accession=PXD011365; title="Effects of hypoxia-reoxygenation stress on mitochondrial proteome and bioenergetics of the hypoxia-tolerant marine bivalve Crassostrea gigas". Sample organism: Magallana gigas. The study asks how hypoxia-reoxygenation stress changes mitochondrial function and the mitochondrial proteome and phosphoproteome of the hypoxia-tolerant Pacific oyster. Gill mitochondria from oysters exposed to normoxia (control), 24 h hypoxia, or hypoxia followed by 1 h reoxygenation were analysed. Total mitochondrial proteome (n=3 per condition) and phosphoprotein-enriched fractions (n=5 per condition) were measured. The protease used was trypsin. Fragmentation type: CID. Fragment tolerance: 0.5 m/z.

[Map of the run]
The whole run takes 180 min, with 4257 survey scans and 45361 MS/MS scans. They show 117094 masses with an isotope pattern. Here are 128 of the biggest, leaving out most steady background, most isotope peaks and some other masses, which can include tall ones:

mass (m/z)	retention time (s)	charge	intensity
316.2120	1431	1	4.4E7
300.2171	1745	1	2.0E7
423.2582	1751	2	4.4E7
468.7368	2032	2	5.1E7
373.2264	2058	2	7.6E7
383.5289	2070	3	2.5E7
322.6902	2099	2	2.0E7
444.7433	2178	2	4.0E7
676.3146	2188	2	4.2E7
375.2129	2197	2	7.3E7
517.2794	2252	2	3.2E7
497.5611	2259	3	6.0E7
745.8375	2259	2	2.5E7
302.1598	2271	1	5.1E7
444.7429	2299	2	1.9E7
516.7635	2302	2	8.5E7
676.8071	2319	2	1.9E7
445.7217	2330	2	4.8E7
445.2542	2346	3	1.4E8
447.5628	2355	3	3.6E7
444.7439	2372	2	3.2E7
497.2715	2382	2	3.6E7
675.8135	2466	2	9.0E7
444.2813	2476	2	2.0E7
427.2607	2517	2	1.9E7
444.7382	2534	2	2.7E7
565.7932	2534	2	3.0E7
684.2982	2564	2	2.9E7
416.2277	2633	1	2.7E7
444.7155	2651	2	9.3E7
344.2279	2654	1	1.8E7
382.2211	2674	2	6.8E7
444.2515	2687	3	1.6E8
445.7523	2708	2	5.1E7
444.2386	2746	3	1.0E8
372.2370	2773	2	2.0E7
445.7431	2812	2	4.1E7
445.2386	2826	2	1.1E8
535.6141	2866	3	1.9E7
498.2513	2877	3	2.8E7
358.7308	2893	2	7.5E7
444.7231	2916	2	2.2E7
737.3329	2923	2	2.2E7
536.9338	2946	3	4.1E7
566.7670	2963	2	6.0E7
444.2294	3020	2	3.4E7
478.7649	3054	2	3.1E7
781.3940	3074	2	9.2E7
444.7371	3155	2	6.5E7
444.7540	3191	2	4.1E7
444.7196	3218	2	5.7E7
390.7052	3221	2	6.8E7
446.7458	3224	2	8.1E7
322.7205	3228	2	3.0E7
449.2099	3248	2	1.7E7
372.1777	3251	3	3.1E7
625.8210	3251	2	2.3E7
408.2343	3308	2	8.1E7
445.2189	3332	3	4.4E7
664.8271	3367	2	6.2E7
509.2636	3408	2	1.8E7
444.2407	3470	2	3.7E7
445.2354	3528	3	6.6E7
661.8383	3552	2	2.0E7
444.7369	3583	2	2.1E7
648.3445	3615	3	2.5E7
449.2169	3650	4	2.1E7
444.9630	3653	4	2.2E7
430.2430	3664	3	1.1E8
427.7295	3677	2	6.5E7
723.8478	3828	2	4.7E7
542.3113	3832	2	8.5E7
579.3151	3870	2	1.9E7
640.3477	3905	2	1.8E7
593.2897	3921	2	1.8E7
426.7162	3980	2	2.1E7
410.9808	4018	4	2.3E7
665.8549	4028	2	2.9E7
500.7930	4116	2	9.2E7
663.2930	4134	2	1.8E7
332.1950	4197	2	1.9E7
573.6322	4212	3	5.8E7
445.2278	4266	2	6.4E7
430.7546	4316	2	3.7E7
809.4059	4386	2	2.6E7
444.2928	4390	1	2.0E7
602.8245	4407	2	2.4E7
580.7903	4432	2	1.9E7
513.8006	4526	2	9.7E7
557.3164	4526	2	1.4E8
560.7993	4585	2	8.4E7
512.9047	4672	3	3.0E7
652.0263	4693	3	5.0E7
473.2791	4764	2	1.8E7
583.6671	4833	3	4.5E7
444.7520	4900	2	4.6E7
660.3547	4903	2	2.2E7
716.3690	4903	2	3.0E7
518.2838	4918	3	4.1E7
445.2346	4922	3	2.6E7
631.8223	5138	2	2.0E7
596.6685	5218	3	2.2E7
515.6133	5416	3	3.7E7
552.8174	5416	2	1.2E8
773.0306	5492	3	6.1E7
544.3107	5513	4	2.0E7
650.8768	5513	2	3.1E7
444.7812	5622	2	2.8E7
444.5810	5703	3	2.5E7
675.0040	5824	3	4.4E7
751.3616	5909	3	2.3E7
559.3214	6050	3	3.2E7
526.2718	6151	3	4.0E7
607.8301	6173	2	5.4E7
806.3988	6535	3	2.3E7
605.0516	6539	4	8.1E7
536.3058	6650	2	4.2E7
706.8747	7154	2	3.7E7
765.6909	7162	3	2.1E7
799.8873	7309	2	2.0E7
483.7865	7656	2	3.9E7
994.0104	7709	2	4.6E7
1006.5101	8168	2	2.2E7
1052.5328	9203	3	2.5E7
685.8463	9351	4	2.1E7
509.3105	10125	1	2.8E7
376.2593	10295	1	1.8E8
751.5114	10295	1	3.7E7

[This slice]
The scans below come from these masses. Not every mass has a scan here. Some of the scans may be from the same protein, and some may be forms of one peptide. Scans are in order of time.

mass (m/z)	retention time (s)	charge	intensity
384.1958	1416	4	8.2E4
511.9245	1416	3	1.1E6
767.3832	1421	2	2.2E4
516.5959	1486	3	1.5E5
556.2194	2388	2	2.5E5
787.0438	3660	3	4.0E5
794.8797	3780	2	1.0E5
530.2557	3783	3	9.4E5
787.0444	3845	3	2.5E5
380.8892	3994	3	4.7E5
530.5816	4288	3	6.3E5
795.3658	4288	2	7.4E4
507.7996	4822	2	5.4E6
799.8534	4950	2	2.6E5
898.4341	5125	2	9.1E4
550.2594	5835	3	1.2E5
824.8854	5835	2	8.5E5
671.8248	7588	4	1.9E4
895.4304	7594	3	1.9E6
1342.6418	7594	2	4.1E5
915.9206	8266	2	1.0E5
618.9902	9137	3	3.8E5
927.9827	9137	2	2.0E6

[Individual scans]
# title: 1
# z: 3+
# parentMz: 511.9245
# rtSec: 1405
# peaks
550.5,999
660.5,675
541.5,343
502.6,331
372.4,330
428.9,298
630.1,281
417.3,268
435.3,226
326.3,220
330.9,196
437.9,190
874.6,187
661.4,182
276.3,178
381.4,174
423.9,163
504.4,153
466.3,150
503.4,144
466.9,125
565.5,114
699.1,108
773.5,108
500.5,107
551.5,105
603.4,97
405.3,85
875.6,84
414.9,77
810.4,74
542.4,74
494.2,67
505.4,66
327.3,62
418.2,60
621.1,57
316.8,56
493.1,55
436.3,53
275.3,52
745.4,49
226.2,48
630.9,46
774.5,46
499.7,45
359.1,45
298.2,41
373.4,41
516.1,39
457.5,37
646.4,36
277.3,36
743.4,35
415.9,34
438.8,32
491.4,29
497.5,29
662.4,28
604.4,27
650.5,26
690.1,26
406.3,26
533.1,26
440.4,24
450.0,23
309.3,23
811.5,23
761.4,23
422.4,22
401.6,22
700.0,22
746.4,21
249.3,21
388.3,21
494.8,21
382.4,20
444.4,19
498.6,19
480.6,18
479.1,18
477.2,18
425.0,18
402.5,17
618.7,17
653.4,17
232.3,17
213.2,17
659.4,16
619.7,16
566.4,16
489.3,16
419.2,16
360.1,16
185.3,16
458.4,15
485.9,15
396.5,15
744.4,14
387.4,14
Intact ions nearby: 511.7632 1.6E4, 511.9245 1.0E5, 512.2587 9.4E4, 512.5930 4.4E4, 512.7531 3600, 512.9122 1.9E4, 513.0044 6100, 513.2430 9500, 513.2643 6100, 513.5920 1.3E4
Top candidate: HC(+57.02)HPQTIGVVETR
Match probability: 0.99
Source protein: glycine dehydrogenase (aminomethyl-transferring) (CGI_10021361, K1RG52, Magallana gigas)
Marked peaks:
276.3  y_2
298.2  b_2
330.9  y_6²⁺ or b_5²⁺
372.4  b_6-H2O²⁺
381.4  b_6²⁺
405.3  y_3
406.3  y_3 isotope
417.3  b_3-H2O
418.2  b_3-H2O isotope
428.9  b_7-H2O²⁺ or y_8-H2O²⁺
435.3  b_3
436.3  b_3 isotope
437.9  b_7²⁺ or y_8²⁺
466.3  b_8²⁺
504.4  y_4
505.4  y_4 isotope
541.5  y_10-H2O²⁺
550.5  y_10²⁺
565.5  b_10²⁺
603.4  y_5
604.4  y_5 isotope
630.1  b_11²⁺
660.5  y_6
661.4  y_6 isotope
699.1  y_12²⁺
743.4  b_6-H2O
761.4  b_6
773.5  y_7
774.5  y_7 isotope
874.6  y_8 or b_7

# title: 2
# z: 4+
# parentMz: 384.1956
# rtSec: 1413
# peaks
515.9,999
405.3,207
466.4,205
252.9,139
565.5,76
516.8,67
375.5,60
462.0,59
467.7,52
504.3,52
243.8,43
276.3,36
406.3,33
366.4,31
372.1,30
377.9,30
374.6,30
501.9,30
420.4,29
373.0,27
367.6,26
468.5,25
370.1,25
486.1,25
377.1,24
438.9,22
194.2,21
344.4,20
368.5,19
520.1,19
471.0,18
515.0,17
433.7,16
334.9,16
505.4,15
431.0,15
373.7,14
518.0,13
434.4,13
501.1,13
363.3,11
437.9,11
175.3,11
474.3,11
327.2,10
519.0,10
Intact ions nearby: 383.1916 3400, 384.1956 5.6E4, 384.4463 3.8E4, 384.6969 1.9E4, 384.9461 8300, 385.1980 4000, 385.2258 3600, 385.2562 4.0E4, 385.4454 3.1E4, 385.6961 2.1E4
The same neutral mass as scan 1, in a different charge state and at about the same time. Shared peaks include that scan's b_10²⁺, y_2 and y_3.
Top candidate: HC(+57.02)HPQTIGVVETR
Match probability: 0.95
Source protein: glycine dehydrogenase (aminomethyl-transferring) (CGI_10021361, K1RG52, Magallana gigas)
Marked peaks:
252.9  y_4²⁺
276.3  y_2
405.3  y_3
406.3  y_3 isotope
466.4  b_8²⁺ or y_12³⁺
501.9  y_9²⁺
515.9  b_9²⁺
565.5  b_10²⁺

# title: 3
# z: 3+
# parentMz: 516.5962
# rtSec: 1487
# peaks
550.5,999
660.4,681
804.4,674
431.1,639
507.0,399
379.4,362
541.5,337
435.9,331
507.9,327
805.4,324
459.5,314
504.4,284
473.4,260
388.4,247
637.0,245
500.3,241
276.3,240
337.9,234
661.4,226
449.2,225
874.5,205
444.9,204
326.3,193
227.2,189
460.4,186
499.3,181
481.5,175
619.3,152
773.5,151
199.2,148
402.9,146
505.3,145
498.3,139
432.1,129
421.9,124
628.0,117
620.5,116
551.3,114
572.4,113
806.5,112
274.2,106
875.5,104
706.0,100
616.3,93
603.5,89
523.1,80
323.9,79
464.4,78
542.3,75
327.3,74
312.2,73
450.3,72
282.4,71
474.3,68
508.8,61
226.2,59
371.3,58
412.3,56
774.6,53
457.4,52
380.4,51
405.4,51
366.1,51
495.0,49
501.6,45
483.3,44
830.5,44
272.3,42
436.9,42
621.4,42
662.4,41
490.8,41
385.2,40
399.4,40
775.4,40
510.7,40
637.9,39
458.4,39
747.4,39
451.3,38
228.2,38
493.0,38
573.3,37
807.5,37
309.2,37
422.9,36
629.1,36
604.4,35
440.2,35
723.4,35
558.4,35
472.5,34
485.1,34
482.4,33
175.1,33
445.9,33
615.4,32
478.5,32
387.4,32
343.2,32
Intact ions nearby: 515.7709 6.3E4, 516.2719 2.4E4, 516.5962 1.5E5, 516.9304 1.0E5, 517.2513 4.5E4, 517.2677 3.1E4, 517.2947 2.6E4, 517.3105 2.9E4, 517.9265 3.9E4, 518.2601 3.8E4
Compared with scan 2, this peptide measures about 14.01 Da heavier. Shared peaks include scan 2's y_2. Moved by the same mass, divided by the ion's charge: scan 2's b_9²⁺ to 523.1, b_10²⁺ to 572.4.
Top candidate: HC(+71.04)HPQTIGVVETR
Match probability: 0.90
Source protein: glycine dehydrogenase (aminomethyl-transferring) (CGI_10021361, K1RG52, Magallana gigas)
Marked peaks:
175.1  y_1
276.3  y_2
312.2  b_2
337.9  b_5²⁺
379.4  b_6-H2O²⁺
388.4  b_6²⁺
435.9  b_7-H2O²⁺
444.9  b_7²⁺
449.2  b_3
450.3  b_3 isotope
473.4  b_8²⁺
504.4  y_4
523.1  b_9²⁺
550.5  y_10²⁺
572.4  b_10²⁺
603.5  y_5
604.4  y_5 isotope
628.0  b_11-H2O²⁺
637.0  b_11²⁺
660.4  y_6
661.4  y_6 isotope
706.0  y_12²⁺
773.5  y_7
774.6  y_7 isotope
874.5  y_8
875.5  y_8 isotope

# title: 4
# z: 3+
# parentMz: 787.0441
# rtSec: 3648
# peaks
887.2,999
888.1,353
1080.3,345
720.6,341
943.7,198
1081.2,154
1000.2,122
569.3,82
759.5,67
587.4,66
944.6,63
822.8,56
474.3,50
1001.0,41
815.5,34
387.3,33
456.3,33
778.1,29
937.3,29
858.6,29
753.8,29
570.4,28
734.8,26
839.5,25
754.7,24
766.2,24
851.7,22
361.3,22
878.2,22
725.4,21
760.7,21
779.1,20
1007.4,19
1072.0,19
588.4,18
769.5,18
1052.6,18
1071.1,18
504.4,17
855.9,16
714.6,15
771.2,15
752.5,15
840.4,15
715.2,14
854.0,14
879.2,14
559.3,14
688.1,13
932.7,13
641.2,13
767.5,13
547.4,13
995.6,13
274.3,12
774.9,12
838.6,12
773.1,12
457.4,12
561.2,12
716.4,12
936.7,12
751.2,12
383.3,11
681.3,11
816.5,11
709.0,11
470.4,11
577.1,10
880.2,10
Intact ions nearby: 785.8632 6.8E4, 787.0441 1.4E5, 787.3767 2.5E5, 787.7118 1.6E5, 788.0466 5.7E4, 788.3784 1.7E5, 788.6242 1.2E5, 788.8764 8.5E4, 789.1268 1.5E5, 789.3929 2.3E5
Top candidate: TVC(+57.02)LIPTSAHGTNPASAQM(+15.99)AGMK
Match probability: 0.55
Runners-up: TVC(+57.02)LIPTSAHGTNPASAQMAGM(+15.99)K, 0.40
Source protein: glycine dehydrogenase (aminomethyl-transferring) (CGI_10021361, K1RG52, Magallana gigas)
Marked peaks, taking the likeliest candidate:
361.3  b_3
474.3  b_4
569.3  b_11²⁺ or b_5-H2O
587.4  b_5
588.4  b_5 isotope
720.6  y_21³⁺
725.4  b_14²⁺
839.5  y_8
840.4  y_8 isotope
878.2  y_18-H2O²⁺
887.2  y_18²⁺
943.7  y_19²⁺ or b_9
1000.2  y_20²⁺
1080.3  y_21²⁺

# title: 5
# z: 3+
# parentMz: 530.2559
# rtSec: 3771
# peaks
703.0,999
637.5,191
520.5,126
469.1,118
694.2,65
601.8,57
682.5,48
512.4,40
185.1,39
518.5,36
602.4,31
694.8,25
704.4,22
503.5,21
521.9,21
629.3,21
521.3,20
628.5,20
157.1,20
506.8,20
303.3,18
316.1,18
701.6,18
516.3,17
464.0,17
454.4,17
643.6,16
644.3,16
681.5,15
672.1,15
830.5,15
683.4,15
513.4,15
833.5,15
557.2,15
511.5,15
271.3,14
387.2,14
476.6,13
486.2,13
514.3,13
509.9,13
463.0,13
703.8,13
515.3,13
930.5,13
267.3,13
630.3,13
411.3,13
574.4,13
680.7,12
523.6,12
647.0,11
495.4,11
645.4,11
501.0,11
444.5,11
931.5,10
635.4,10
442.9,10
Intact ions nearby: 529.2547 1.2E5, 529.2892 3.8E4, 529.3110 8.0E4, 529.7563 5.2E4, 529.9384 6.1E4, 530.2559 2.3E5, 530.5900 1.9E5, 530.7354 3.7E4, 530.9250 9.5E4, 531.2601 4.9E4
Top candidate: AIMAYLHANGEDQR
Match probability: 0.99
Source protein: glycine dehydrogenase (aminomethyl-transferring) (CGI_10021361, K1RG52, Magallana gigas)
Marked peaks:
185.1  b_2
469.1  y_12³⁺
520.5  y_9²⁺
521.9  b_10²⁺
601.8  y_10²⁺
637.5  y_11²⁺
703.0  y_12²⁺

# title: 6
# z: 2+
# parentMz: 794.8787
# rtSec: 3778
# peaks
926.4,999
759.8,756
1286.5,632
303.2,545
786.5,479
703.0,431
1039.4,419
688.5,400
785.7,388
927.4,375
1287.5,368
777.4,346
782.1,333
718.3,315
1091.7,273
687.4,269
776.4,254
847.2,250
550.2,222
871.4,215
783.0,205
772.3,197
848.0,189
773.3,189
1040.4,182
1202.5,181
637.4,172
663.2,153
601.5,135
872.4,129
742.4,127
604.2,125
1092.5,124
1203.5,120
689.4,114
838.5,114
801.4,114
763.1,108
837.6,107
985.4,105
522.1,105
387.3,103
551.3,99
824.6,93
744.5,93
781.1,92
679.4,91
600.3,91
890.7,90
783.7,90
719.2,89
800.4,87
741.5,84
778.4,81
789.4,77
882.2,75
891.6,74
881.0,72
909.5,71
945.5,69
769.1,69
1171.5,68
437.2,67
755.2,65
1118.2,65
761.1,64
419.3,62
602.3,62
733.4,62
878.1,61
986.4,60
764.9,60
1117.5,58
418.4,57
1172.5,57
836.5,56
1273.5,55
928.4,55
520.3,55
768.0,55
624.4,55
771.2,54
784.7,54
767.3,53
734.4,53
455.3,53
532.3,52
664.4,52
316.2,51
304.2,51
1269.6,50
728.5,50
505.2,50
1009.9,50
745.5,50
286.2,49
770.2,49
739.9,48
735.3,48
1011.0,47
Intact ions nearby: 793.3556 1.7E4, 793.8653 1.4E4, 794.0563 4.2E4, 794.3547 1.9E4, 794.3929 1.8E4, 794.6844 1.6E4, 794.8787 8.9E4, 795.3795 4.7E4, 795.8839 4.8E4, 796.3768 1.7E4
The same neutral mass as scan 5, in a different charge state and at about the same time. Recurring here: that scan's y_9²⁺, y_11²⁺ and y_12²⁺.
Top candidate: AIMAYLHANGEDQR
Match probability: 0.99
Source protein: glycine dehydrogenase (aminomethyl-transferring) (CGI_10021361, K1RG52, Magallana gigas)
Marked peaks:
286.2  y_2-NH3
303.2  y_2
316.2  b_3
387.3  b_4
520.3  y_9²⁺
532.3  b_5-H2O
550.2  b_5
551.3  b_5 isotope
604.2  y_5
637.4  y_11²⁺
663.2  b_6
664.4  b_6 isotope
703.0  y_12²⁺
718.3  y_6
719.2  y_6 isotope
759.8  y_13²⁺
772.3  y_7-NH3
785.7  precursor-H2O²⁺
789.4  y_7
800.4  b_7
871.4  b_8
872.4  b_8 isotope
926.4  y_8
927.4  y_8 isotope
985.4  b_9
986.4  b_9 isotope
1039.4  y_9
1040.4  y_9 isotope
1171.5  b_11
1172.5  b_11 isotope
1202.5  y_10
1203.5  y_10 isotope
1269.6  b_12-NH3
1273.5  y_11
1286.5  b_12
1287.5  b_12 isotope

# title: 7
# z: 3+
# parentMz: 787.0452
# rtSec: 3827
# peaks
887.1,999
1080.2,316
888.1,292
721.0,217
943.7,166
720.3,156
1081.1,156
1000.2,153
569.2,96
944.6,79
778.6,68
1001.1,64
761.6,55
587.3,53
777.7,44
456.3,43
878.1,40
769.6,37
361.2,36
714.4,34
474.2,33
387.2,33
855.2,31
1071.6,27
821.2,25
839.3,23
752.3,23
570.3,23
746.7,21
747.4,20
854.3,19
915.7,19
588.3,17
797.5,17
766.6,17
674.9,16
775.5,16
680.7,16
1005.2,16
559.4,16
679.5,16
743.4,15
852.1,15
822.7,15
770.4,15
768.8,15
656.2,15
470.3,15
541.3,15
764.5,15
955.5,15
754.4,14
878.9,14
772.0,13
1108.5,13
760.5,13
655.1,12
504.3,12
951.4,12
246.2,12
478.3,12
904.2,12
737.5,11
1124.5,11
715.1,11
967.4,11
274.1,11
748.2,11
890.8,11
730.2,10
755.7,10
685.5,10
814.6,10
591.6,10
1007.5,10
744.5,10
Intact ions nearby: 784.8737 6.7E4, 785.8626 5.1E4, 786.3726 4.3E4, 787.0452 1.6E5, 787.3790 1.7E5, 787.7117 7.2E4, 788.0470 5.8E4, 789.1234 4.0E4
Top candidate: TVC(+57.02)LIPTSAHGTNPASAQMAGM(+15.99)K
Match probability: 0.60
Runners-up: TVC(+57.02)LIPTSAHGTNPASAQM(+15.99)AGMK, 0.40
Source protein: glycine dehydrogenase (aminomethyl-transferring) (CGI_10021361, K1RG52, Magallana gigas)
Marked peaks, taking the likeliest candidate:
361.2  b_3
474.2  b_4
569.2  b_11²⁺ or b_5-H2O
587.3  b_5
588.3  b_5 isotope
720.3  y_21³⁺
752.3  y_7
839.3  y_8
878.1  y_18-H2O²⁺
887.1  y_18²⁺
943.7  y_19²⁺ or b_9
1000.2  y_20²⁺
1080.2  y_21²⁺

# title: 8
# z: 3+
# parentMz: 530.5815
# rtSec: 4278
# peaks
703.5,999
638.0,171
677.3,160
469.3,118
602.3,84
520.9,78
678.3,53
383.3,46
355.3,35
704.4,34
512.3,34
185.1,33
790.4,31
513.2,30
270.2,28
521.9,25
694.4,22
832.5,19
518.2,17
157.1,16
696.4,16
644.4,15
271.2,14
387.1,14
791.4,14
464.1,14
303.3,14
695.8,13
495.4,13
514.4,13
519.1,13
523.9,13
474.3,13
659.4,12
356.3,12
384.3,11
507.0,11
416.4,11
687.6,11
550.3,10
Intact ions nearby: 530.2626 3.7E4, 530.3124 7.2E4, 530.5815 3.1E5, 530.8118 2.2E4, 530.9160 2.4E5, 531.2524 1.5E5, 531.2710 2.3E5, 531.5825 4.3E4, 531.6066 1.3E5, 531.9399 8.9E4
Compared with scan 5, the neutral mass is about 0.98 Da heavier. Shared peaks include scan 5's b_2, y_9²⁺, y_11²⁺, y_12²⁺ and y_12³⁺.
Top candidate: AIMAYLHAN(+0.98)GEDQR
Match probability: 0.85
Source protein: glycine dehydrogenase (aminomethyl-transferring) (CGI_10021361, K1RG52, Magallana gigas)
Marked peaks:
185.1  b_2
469.3  y_12³⁺
520.9  y_9²⁺
602.3  y_10²⁺
638.0  y_11²⁺
694.4  y_12-H2O²⁺
703.5  y_12²⁺
790.4  y_7
791.4  y_7 isotope

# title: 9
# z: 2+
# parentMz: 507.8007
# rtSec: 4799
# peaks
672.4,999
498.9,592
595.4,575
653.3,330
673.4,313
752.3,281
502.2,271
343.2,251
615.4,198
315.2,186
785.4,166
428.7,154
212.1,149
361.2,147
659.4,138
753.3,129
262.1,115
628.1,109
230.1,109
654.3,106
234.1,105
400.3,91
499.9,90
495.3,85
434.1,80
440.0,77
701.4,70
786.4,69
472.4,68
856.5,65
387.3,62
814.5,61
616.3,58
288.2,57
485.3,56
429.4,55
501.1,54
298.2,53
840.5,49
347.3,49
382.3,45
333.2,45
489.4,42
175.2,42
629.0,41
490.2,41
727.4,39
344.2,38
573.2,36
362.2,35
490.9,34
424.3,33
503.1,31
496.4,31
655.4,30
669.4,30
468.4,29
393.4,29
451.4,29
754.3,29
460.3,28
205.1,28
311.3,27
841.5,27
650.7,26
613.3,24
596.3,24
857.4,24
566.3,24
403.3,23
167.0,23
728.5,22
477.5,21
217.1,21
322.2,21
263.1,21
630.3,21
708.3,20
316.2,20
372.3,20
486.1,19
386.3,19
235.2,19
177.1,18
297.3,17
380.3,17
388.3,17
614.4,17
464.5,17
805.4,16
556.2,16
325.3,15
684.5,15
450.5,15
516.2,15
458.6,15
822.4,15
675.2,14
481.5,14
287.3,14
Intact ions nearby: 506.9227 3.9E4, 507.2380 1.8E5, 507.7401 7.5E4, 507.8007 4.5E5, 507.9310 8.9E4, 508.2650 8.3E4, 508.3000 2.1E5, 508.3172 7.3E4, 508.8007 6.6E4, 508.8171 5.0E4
Top candidate: ASALGIDVIR
Match probability: 0.99
Source protein: glycine dehydrogenase (aminomethyl-transferring) (CGI_10021361, K1RG52, Magallana gigas)
Marked peaks:
175.2  y_1
212.1  b_3-H2O
230.1  b_3
288.2  y_2
315.2  a_4
343.2  b_4
382.3  b_5-H2O
387.3  y_3
388.3  y_3 isotope
400.3  b_5
428.7  y_8²⁺
495.3  b_6-H2O
496.4  b_6-H2O isotope
498.9  precursor-H2O²⁺
502.2  y_4
503.1  y_4 isotope
615.4  y_5
616.3  y_5 isotope
672.4  y_6
673.4  y_6 isotope
727.4  b_8
728.5  b_8 isotope
785.4  y_7
786.4  y_7 isotope
840.5  b_9
841.5  b_9 isotope
856.5  y_8
857.4  y_8 isotope

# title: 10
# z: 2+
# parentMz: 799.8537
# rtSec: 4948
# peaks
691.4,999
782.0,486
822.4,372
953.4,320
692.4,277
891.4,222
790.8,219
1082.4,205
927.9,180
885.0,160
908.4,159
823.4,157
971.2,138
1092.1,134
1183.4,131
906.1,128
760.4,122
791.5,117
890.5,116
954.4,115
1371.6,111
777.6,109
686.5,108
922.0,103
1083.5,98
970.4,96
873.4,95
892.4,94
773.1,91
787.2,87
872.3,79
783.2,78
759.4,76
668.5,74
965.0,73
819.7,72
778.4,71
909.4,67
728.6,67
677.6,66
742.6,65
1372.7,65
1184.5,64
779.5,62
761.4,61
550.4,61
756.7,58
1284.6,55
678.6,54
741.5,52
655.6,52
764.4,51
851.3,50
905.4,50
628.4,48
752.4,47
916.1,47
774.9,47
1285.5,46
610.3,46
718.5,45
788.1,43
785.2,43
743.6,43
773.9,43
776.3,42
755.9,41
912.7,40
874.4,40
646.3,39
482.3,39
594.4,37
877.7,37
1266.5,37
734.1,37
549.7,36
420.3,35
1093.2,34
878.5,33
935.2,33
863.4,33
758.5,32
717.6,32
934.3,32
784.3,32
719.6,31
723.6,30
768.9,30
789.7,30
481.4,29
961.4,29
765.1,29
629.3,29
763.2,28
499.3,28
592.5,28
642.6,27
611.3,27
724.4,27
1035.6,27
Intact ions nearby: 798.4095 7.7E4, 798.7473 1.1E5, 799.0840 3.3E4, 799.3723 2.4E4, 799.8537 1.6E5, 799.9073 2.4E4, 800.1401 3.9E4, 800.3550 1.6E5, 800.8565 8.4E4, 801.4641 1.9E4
Top candidate: LNSTTEMMPC(+71.04)SWK
Match probability: 0.90
Source protein: glycine dehydrogenase (aminomethyl-transferring) (CGI_10021361, K1RG52, Magallana gigas)
Marked peaks:
420.3  y_3
499.3  b_5-H2O
594.4  y_4
628.4  b_6-H2O
646.3  b_6
686.5  y_11²⁺
691.4  y_5
692.4  y_5 isotope
759.4  b_7-H2O
760.4  b_7-NH3
761.4  b_7-NH3 isotope
790.8  precursor-H2O²⁺
822.4  y_6
823.4  y_6 isotope
890.5  b_8-H2O
891.4  b_8-NH3
892.4  b_8-NH3 isotope
908.4  b_8
909.4  b_8 isotope
953.4  y_7
954.4  y_7 isotope
1082.4  y_8
1083.5  y_8 isotope
1183.4  y_9
1184.5  y_9 isotope
1284.6  y_10
1285.5  y_10 isotope
1371.6  y_11
1372.7  y_11 isotope

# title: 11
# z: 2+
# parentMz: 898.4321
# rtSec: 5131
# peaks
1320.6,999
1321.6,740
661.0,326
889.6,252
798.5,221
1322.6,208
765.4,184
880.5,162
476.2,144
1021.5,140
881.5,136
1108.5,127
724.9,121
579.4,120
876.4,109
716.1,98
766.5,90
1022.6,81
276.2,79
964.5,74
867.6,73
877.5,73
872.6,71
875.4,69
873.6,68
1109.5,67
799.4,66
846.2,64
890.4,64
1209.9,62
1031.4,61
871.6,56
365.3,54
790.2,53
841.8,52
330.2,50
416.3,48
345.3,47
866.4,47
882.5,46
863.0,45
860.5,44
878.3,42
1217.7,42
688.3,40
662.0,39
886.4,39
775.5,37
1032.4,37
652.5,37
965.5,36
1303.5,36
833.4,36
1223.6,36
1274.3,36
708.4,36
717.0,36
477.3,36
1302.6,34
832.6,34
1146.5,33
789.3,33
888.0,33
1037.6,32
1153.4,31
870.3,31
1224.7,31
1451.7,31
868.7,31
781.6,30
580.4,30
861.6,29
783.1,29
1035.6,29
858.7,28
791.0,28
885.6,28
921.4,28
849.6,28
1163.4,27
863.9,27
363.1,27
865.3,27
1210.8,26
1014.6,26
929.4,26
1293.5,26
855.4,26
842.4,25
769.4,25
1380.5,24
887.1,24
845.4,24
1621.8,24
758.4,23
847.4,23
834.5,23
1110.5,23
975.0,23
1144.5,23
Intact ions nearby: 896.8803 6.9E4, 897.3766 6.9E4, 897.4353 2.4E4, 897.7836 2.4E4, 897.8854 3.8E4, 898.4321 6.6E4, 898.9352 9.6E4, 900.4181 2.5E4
Top candidate: ISFQPN(+0.98)SGAQGEYAGLR
Match probability: 0.98
Source protein: glycine dehydrogenase (aminomethyl-transferring) (CGI_10021361, K1RG52, Magallana gigas)
Marked peaks:
330.2  b_3-H2O
345.3  y_3
416.3  y_4
476.2  b_4
477.3  b_4 isotope
579.4  y_5
580.4  y_5 isotope
661.0  y_13²⁺
688.3  b_6
708.4  y_6
716.1  y_14-H2O²⁺
724.9  y_14²⁺
758.4  b_7-NH3
765.4  y_7
766.5  y_7 isotope
798.5  y_15²⁺
876.4  y_8-NH3
877.5  y_8-NH3 isotope
886.4  b_9-NH3
889.6  precursor-H2O²⁺
964.5  y_9
965.5  y_9 isotope
1021.5  y_10
1022.6  y_10 isotope
1031.4  b_10
1032.4  b_10 isotope
1108.5  y_11
1109.5  y_11 isotope
1217.7  b_12
1223.6  y_12
1224.7  y_12 isotope
1302.6  y_13-H2O
1303.5  y_13-NH3
1320.6  y_13
1321.6  y_13 isotope
1451.7  b_14
1621.8  b_16

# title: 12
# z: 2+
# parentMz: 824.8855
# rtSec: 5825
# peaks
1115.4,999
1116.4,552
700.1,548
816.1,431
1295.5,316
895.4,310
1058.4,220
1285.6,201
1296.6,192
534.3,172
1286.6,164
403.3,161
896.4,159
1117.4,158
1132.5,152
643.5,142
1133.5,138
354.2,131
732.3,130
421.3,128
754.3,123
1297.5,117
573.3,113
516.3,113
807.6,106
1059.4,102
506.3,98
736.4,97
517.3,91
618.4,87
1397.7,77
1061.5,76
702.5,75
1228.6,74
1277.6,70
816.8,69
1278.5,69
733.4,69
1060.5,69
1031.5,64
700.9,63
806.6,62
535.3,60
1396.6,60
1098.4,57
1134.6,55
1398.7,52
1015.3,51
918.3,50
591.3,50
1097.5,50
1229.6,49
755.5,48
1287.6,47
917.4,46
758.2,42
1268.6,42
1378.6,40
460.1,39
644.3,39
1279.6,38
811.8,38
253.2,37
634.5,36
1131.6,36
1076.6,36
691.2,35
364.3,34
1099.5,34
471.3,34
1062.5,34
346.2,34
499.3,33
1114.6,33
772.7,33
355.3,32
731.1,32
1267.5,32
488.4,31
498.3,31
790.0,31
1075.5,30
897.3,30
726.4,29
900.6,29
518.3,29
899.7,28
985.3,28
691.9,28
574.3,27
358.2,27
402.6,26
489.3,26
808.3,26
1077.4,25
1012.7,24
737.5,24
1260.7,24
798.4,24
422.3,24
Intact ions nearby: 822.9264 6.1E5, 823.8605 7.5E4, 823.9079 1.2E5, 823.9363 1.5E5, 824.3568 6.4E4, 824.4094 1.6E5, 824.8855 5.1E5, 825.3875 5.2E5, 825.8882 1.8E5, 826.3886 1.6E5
Top candidate: SYIGIGYYNTYTPH
Match probability: 0.99
Source protein: glycine dehydrogenase (aminomethyl-transferring) (CGI_10021361, K1RG52, Magallana gigas)
Marked peaks:
253.2  y_2
346.2  b_3-H2O
354.2  y_3
355.3  y_3 isotope
403.3  b_4-H2O
421.3  b_4
422.3  b_4 isotope
499.3  y_4-H2O
506.3  a_5
516.3  b_5-H2O
534.3  b_5
535.3  b_5 isotope
573.3  b_6-H2O
591.3  b_6
618.4  y_5
643.5  y_11²⁺
700.1  y_12²⁺
732.3  y_6
733.4  y_6 isotope
736.4  b_7-H2O
737.5  b_7-H2O isotope
754.3  b_7
755.5  b_7 isotope
816.1  precursor-H2O²⁺
895.4  y_7
896.4  y_7 isotope
917.4  b_8
1031.5  b_9
1058.4  y_8
1059.4  y_8 isotope
1097.5  y_9-H2O
1098.4  y_9-NH3
1099.5  y_9-NH3 isotope
1114.6  b_10-H2O
1115.4  y_9
1116.4  y_9 isotope
1132.5  b_10
1133.5  b_10 isotope
1228.6  y_10
1229.6  y_10 isotope
1268.6  y_11-NH3
1277.6  b_11-H2O
1285.6  y_11
1286.6  y_11 isotope
1295.5  b_11
1296.6  b_11 isotope
1378.6  b_12-H2O
1396.6  b_12

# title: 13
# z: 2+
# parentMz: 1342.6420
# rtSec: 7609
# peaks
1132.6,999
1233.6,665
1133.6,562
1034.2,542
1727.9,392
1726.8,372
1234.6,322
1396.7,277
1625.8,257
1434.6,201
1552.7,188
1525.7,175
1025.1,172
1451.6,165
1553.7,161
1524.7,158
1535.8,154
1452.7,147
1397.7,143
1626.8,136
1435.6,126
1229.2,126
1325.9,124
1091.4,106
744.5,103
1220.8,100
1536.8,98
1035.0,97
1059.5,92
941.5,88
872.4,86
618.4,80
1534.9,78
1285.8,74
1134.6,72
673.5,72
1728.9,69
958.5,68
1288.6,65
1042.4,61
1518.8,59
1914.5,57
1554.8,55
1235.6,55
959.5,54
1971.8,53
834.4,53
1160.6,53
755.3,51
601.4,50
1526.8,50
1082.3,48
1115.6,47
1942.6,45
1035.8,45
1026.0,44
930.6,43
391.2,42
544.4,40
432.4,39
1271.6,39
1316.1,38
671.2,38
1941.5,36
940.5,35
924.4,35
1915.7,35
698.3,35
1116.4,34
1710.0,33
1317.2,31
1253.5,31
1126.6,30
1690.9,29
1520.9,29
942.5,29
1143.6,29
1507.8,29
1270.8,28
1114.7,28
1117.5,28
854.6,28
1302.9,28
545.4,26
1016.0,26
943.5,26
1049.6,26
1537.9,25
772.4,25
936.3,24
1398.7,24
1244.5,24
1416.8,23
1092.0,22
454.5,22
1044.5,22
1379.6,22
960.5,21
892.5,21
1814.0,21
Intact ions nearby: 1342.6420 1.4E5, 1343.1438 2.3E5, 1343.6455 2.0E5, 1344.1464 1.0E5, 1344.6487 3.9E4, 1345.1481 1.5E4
Top candidate: NIFENPGWTTQYTPYQAELAQGR
Match probability: 0.99
Source protein: glycine dehydrogenase (aminomethyl-transferring) (CGI_10021361, K1RG52, Magallana gigas)
Marked peaks:
544.4  y_5
601.4  b_5-NH3
618.4  b_5
673.5  y_6
698.3  b_6-NH3
744.5  y_7
755.3  b_7-NH3
772.4  b_7
872.4  y_8
940.5  b_8-H2O
941.5  b_8-NH3
942.5  b_8-NH3 isotope
958.5  b_8
1025.1  y_18-H2O²⁺
1034.2  y_18²⁺
1042.4  b_9-NH3
1059.5  b_9
1091.4  y_19²⁺
1115.6  y_10-NH3
1116.4  y_10-NH3 isotope
1132.6  y_10
1133.6  y_10 isotope
1143.6  b_10-NH3
1160.6  b_10
1229.2  y_21²⁺
1233.6  y_11
1234.6  y_11 isotope
1271.6  b_11-NH3
1288.6  b_11
1379.6  y_12-NH3
1396.7  y_12
1397.7  y_12 isotope
1434.6  b_12-NH3
1435.6  b_12-NH3 isotope
1451.6  b_12
1452.7  b_12 isotope
1507.8  y_13-NH3
1524.7  y_13
1525.7  y_13 isotope
1535.8  b_13-NH3
1536.8  b_13-NH3 isotope
1552.7  b_13
1553.7  b_13 isotope
1625.8  y_14
1626.8  y_14 isotope
1726.8  y_15
1727.9  y_15 isotope

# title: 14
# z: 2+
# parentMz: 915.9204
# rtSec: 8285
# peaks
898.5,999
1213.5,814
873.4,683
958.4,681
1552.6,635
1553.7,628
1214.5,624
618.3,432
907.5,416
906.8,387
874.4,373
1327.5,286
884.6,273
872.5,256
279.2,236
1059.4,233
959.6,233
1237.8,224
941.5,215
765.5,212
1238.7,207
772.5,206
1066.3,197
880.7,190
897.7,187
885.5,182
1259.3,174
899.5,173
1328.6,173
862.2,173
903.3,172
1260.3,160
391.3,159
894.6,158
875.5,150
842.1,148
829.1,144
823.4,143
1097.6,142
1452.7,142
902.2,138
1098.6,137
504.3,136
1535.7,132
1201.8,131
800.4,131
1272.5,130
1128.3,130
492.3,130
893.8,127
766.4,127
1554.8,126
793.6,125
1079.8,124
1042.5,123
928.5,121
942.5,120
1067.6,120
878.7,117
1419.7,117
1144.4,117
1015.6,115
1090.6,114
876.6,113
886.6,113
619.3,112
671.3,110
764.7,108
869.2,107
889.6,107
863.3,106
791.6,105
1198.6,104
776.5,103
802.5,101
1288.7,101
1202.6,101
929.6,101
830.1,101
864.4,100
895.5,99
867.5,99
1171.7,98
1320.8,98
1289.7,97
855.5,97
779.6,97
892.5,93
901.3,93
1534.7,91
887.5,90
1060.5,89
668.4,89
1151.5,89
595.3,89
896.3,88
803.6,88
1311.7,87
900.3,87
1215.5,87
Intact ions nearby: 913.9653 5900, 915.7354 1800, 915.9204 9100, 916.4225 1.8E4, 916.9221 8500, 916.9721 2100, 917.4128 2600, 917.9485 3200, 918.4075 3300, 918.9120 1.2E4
Against scan 13, the neutral mass is about 853.44 Da lighter. Recurring here: scan 13's b_5, b_8, b_11 and b_13. Moved by the same mass: that scan's y_10 to 279.2 (y_2 here), y_13 to 671.3 (y_5 here), y_15 to 873.4 (y_7 here).
Top candidate: NIFENPGWTTQYTPY
Match probability: 0.99
Source protein: glycine dehydrogenase (aminomethyl-transferring) (CGI_10021361, K1RG52, Magallana gigas)
Marked peaks:
279.2  y_2
504.3  b_4
618.3  b_5
619.3  b_5 isotope
671.3  y_5
772.5  y_6 or b_7
873.4  y_7
874.4  y_7 isotope
906.8  precursor-H2O²⁺
941.5  b_8-NH3
942.5  b_8-NH3 isotope
958.4  b_8
959.6  b_8 isotope
1042.5  b_9-NH3 or y_8-NH3
1059.4  y_8 or b_9
1213.5  y_10
1214.5  y_10 isotope
1288.7  b_11
1289.7  b_11 isotope
1327.5  y_11
1328.6  y_11 isotope
1534.7  b_13-H2O
1535.7  b_13-NH3
1552.6  b_13
1553.7  b_13 isotope

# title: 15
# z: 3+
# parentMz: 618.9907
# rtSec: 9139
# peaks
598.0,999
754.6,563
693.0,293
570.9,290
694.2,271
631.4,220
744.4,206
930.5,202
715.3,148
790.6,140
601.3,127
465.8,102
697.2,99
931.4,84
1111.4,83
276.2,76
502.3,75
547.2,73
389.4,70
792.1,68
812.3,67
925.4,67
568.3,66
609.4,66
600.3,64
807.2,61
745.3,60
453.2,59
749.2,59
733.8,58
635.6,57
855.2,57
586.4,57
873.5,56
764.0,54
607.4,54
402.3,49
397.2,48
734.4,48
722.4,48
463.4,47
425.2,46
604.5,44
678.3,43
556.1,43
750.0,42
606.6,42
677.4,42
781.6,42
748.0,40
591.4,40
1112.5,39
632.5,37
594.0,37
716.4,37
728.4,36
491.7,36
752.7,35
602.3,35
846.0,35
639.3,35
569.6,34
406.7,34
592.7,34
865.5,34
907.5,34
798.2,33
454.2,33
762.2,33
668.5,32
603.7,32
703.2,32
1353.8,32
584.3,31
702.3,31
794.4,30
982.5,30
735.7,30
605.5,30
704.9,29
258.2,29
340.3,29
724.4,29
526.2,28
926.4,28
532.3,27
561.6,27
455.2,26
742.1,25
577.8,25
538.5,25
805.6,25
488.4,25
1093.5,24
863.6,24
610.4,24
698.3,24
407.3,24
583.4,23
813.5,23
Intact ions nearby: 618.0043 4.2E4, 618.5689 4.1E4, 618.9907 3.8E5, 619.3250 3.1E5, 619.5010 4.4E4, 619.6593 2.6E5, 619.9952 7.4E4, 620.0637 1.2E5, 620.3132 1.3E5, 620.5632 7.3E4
Top candidate: ELDLDEPLGELELIEK
Match probability: 0.99
Source protein: glycine dehydrogenase (aminomethyl-transferring) (CGI_10021361, K1RG52, Magallana gigas)
Marked peaks:
276.2  y_2
453.2  b_4-H2O
465.8  y_8²⁺
502.3  y_4
568.3  b_5-H2O
570.9  y_10²⁺
631.4  y_5
632.5  y_5 isotope
693.0  y_12²⁺
697.2  b_6-H2O
698.3  b_6-H2O isotope
715.3  b_6
716.4  b_6 isotope
744.4  y_6
745.3  y_6 isotope
790.6  b_14²⁺
812.3  b_7
873.5  y_7
907.5  b_8-H2O
925.4  b_8
926.4  b_8 isotope
930.5  y_8
931.4  y_8 isotope
982.5  b_9
1111.4  b_10
1112.5  b_10 isotope

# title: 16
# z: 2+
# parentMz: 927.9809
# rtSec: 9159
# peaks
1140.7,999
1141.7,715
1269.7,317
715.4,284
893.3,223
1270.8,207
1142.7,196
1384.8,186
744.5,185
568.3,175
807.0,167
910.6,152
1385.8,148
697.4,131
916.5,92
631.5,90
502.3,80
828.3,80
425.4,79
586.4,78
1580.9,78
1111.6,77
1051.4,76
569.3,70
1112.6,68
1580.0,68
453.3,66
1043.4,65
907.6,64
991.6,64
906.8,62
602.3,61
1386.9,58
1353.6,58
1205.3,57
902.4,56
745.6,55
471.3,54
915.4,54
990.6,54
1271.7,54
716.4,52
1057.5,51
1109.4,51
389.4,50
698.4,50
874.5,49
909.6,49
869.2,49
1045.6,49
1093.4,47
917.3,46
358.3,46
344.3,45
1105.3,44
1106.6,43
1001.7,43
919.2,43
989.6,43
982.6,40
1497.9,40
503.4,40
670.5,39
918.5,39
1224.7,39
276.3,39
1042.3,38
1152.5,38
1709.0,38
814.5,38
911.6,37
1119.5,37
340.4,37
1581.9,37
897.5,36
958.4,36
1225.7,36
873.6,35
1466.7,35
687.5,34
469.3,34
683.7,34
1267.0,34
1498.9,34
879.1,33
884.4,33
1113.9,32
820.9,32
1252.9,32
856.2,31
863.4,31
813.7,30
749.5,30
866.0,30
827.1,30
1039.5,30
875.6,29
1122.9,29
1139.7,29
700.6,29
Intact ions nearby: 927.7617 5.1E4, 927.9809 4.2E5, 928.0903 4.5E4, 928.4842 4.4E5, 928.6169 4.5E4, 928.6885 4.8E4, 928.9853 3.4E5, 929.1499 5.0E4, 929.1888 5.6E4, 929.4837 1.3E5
The same neutral mass as scan 15, at another charge and at about the same time. Recurring here: that scan's b_6, b_9, b_10, y_2, y_4, y_5, y_6 and y_7.
Top candidate: ELDLDEPLGELELIEK
Match probability: 0.99
Source protein: glycine dehydrogenase (aminomethyl-transferring) (CGI_10021361, K1RG52, Magallana gigas)
Marked peaks:
276.3  y_2
358.3  b_3
389.4  y_3
453.3  b_4-H2O
471.3  b_4
502.3  y_4
568.3  b_5-H2O
569.3  b_5-H2O isotope
586.4  b_5
631.5  y_5
697.4  b_6-H2O
698.4  b_6-H2O isotope
715.4  b_6
716.4  b_6 isotope
744.5  y_6
745.6  y_6 isotope
807.0  y_14²⁺
873.6  y_7
897.5  a_8
907.6  b_8-H2O
982.6  b_9
1111.6  b_10
1112.6  b_10 isotope
1140.7  y_10
1141.7  y_10 isotope
1224.7  b_11
1225.7  b_11 isotope
1269.7  y_11
1270.8  y_11 isotope
1353.6  b_12
1384.8  y_12
1385.8  y_12 isotope
1466.7  b_13
1497.9  y_13
1498.9  y_13 isotope
1580.0  b_14
1580.9  b_14 isotope

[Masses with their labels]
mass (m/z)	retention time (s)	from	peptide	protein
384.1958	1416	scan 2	HC(+57.02)HPQTIGVVETR	glycine dehydrogenase (aminomethyl-transferring) (K1RG52)
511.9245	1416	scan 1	HC(+57.02)HPQTIGVVETR	glycine dehydrogenase (aminomethyl-transferring) (K1RG52)
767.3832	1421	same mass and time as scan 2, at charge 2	HC(+57.02)HPQTIGVVETR	glycine dehydrogenase (aminomethyl-transferring) (K1RG52)
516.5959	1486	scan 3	HC(+71.04)HPQTIGVVETR	glycine dehydrogenase (aminomethyl-transferring) (K1RG52)
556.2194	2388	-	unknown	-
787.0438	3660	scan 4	TVC(+57.02)LIPTSAHGTNPASAQM(+15.99)AGMK (site uncertain)	glycine dehydrogenase (aminomethyl-transferring) (K1RG52)
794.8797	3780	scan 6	AIMAYLHANGEDQR	glycine dehydrogenase (aminomethyl-transferring) (K1RG52)
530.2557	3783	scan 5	AIMAYLHANGEDQR	glycine dehydrogenase (aminomethyl-transferring) (K1RG52)
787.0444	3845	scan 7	TVC(+57.02)LIPTSAHGTNPASAQMAGM(+15.99)K (site uncertain)	glycine dehydrogenase (aminomethyl-transferring) (K1RG52)
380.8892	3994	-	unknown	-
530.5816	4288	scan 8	AIMAYLHAN(+0.98)GEDQR	glycine dehydrogenase (aminomethyl-transferring) (K1RG52)
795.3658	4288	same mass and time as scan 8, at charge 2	AIMAYLHAN(+0.98)GEDQR	glycine dehydrogenase (aminomethyl-transferring) (K1RG52)
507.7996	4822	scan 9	ASALGIDVIR	glycine dehydrogenase (aminomethyl-transferring) (K1RG52)
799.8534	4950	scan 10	LNSTTEMMPC(+71.04)SWK	glycine dehydrogenase (aminomethyl-transferring) (K1RG52)
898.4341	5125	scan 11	ISFQPN(+0.98)SGAQGEYAGLR	glycine dehydrogenase (aminomethyl-transferring) (K1RG52)
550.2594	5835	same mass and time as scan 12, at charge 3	SYIGIGYYNTYTPH	glycine dehydrogenase (aminomethyl-transferring) (K1RG52)
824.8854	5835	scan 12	SYIGIGYYNTYTPH	glycine dehydrogenase (aminomethyl-transferring) (K1RG52)
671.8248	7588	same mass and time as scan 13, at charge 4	NIFENPGWTTQYTPYQAELAQGR	glycine dehydrogenase (aminomethyl-transferring) (K1RG52)
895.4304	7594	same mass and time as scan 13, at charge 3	NIFENPGWTTQYTPYQAELAQGR	glycine dehydrogenase (aminomethyl-transferring) (K1RG52)
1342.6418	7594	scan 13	NIFENPGWTTQYTPYQAELAQGR	glycine dehydrogenase (aminomethyl-transferring) (K1RG52)
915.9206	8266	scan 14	NIFENPGWTTQYTPY	glycine dehydrogenase (aminomethyl-transferring) (K1RG52)
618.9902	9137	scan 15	ELDLDEPLGELELIEK	glycine dehydrogenase (aminomethyl-transferring) (K1RG52)
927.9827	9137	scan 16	ELDLDEPLGELELIEK	glycine dehydrogenase (aminomethyl-transferring) (K1RG52)

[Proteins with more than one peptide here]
- Scans 1, 2, 3, 4, 5, 6, 7, 8, 9, 10, 11, 12, 13, 14, 15 and 16: 10 peptides of glycine dehydrogenase (aminomethyl-transferring) (CGI_10021361, K1RG52, Magallana gigas). These scans cover residues 120-135, 148-161, 166-188, 240-262, 579-591 and 628-681 of its 1243 residues.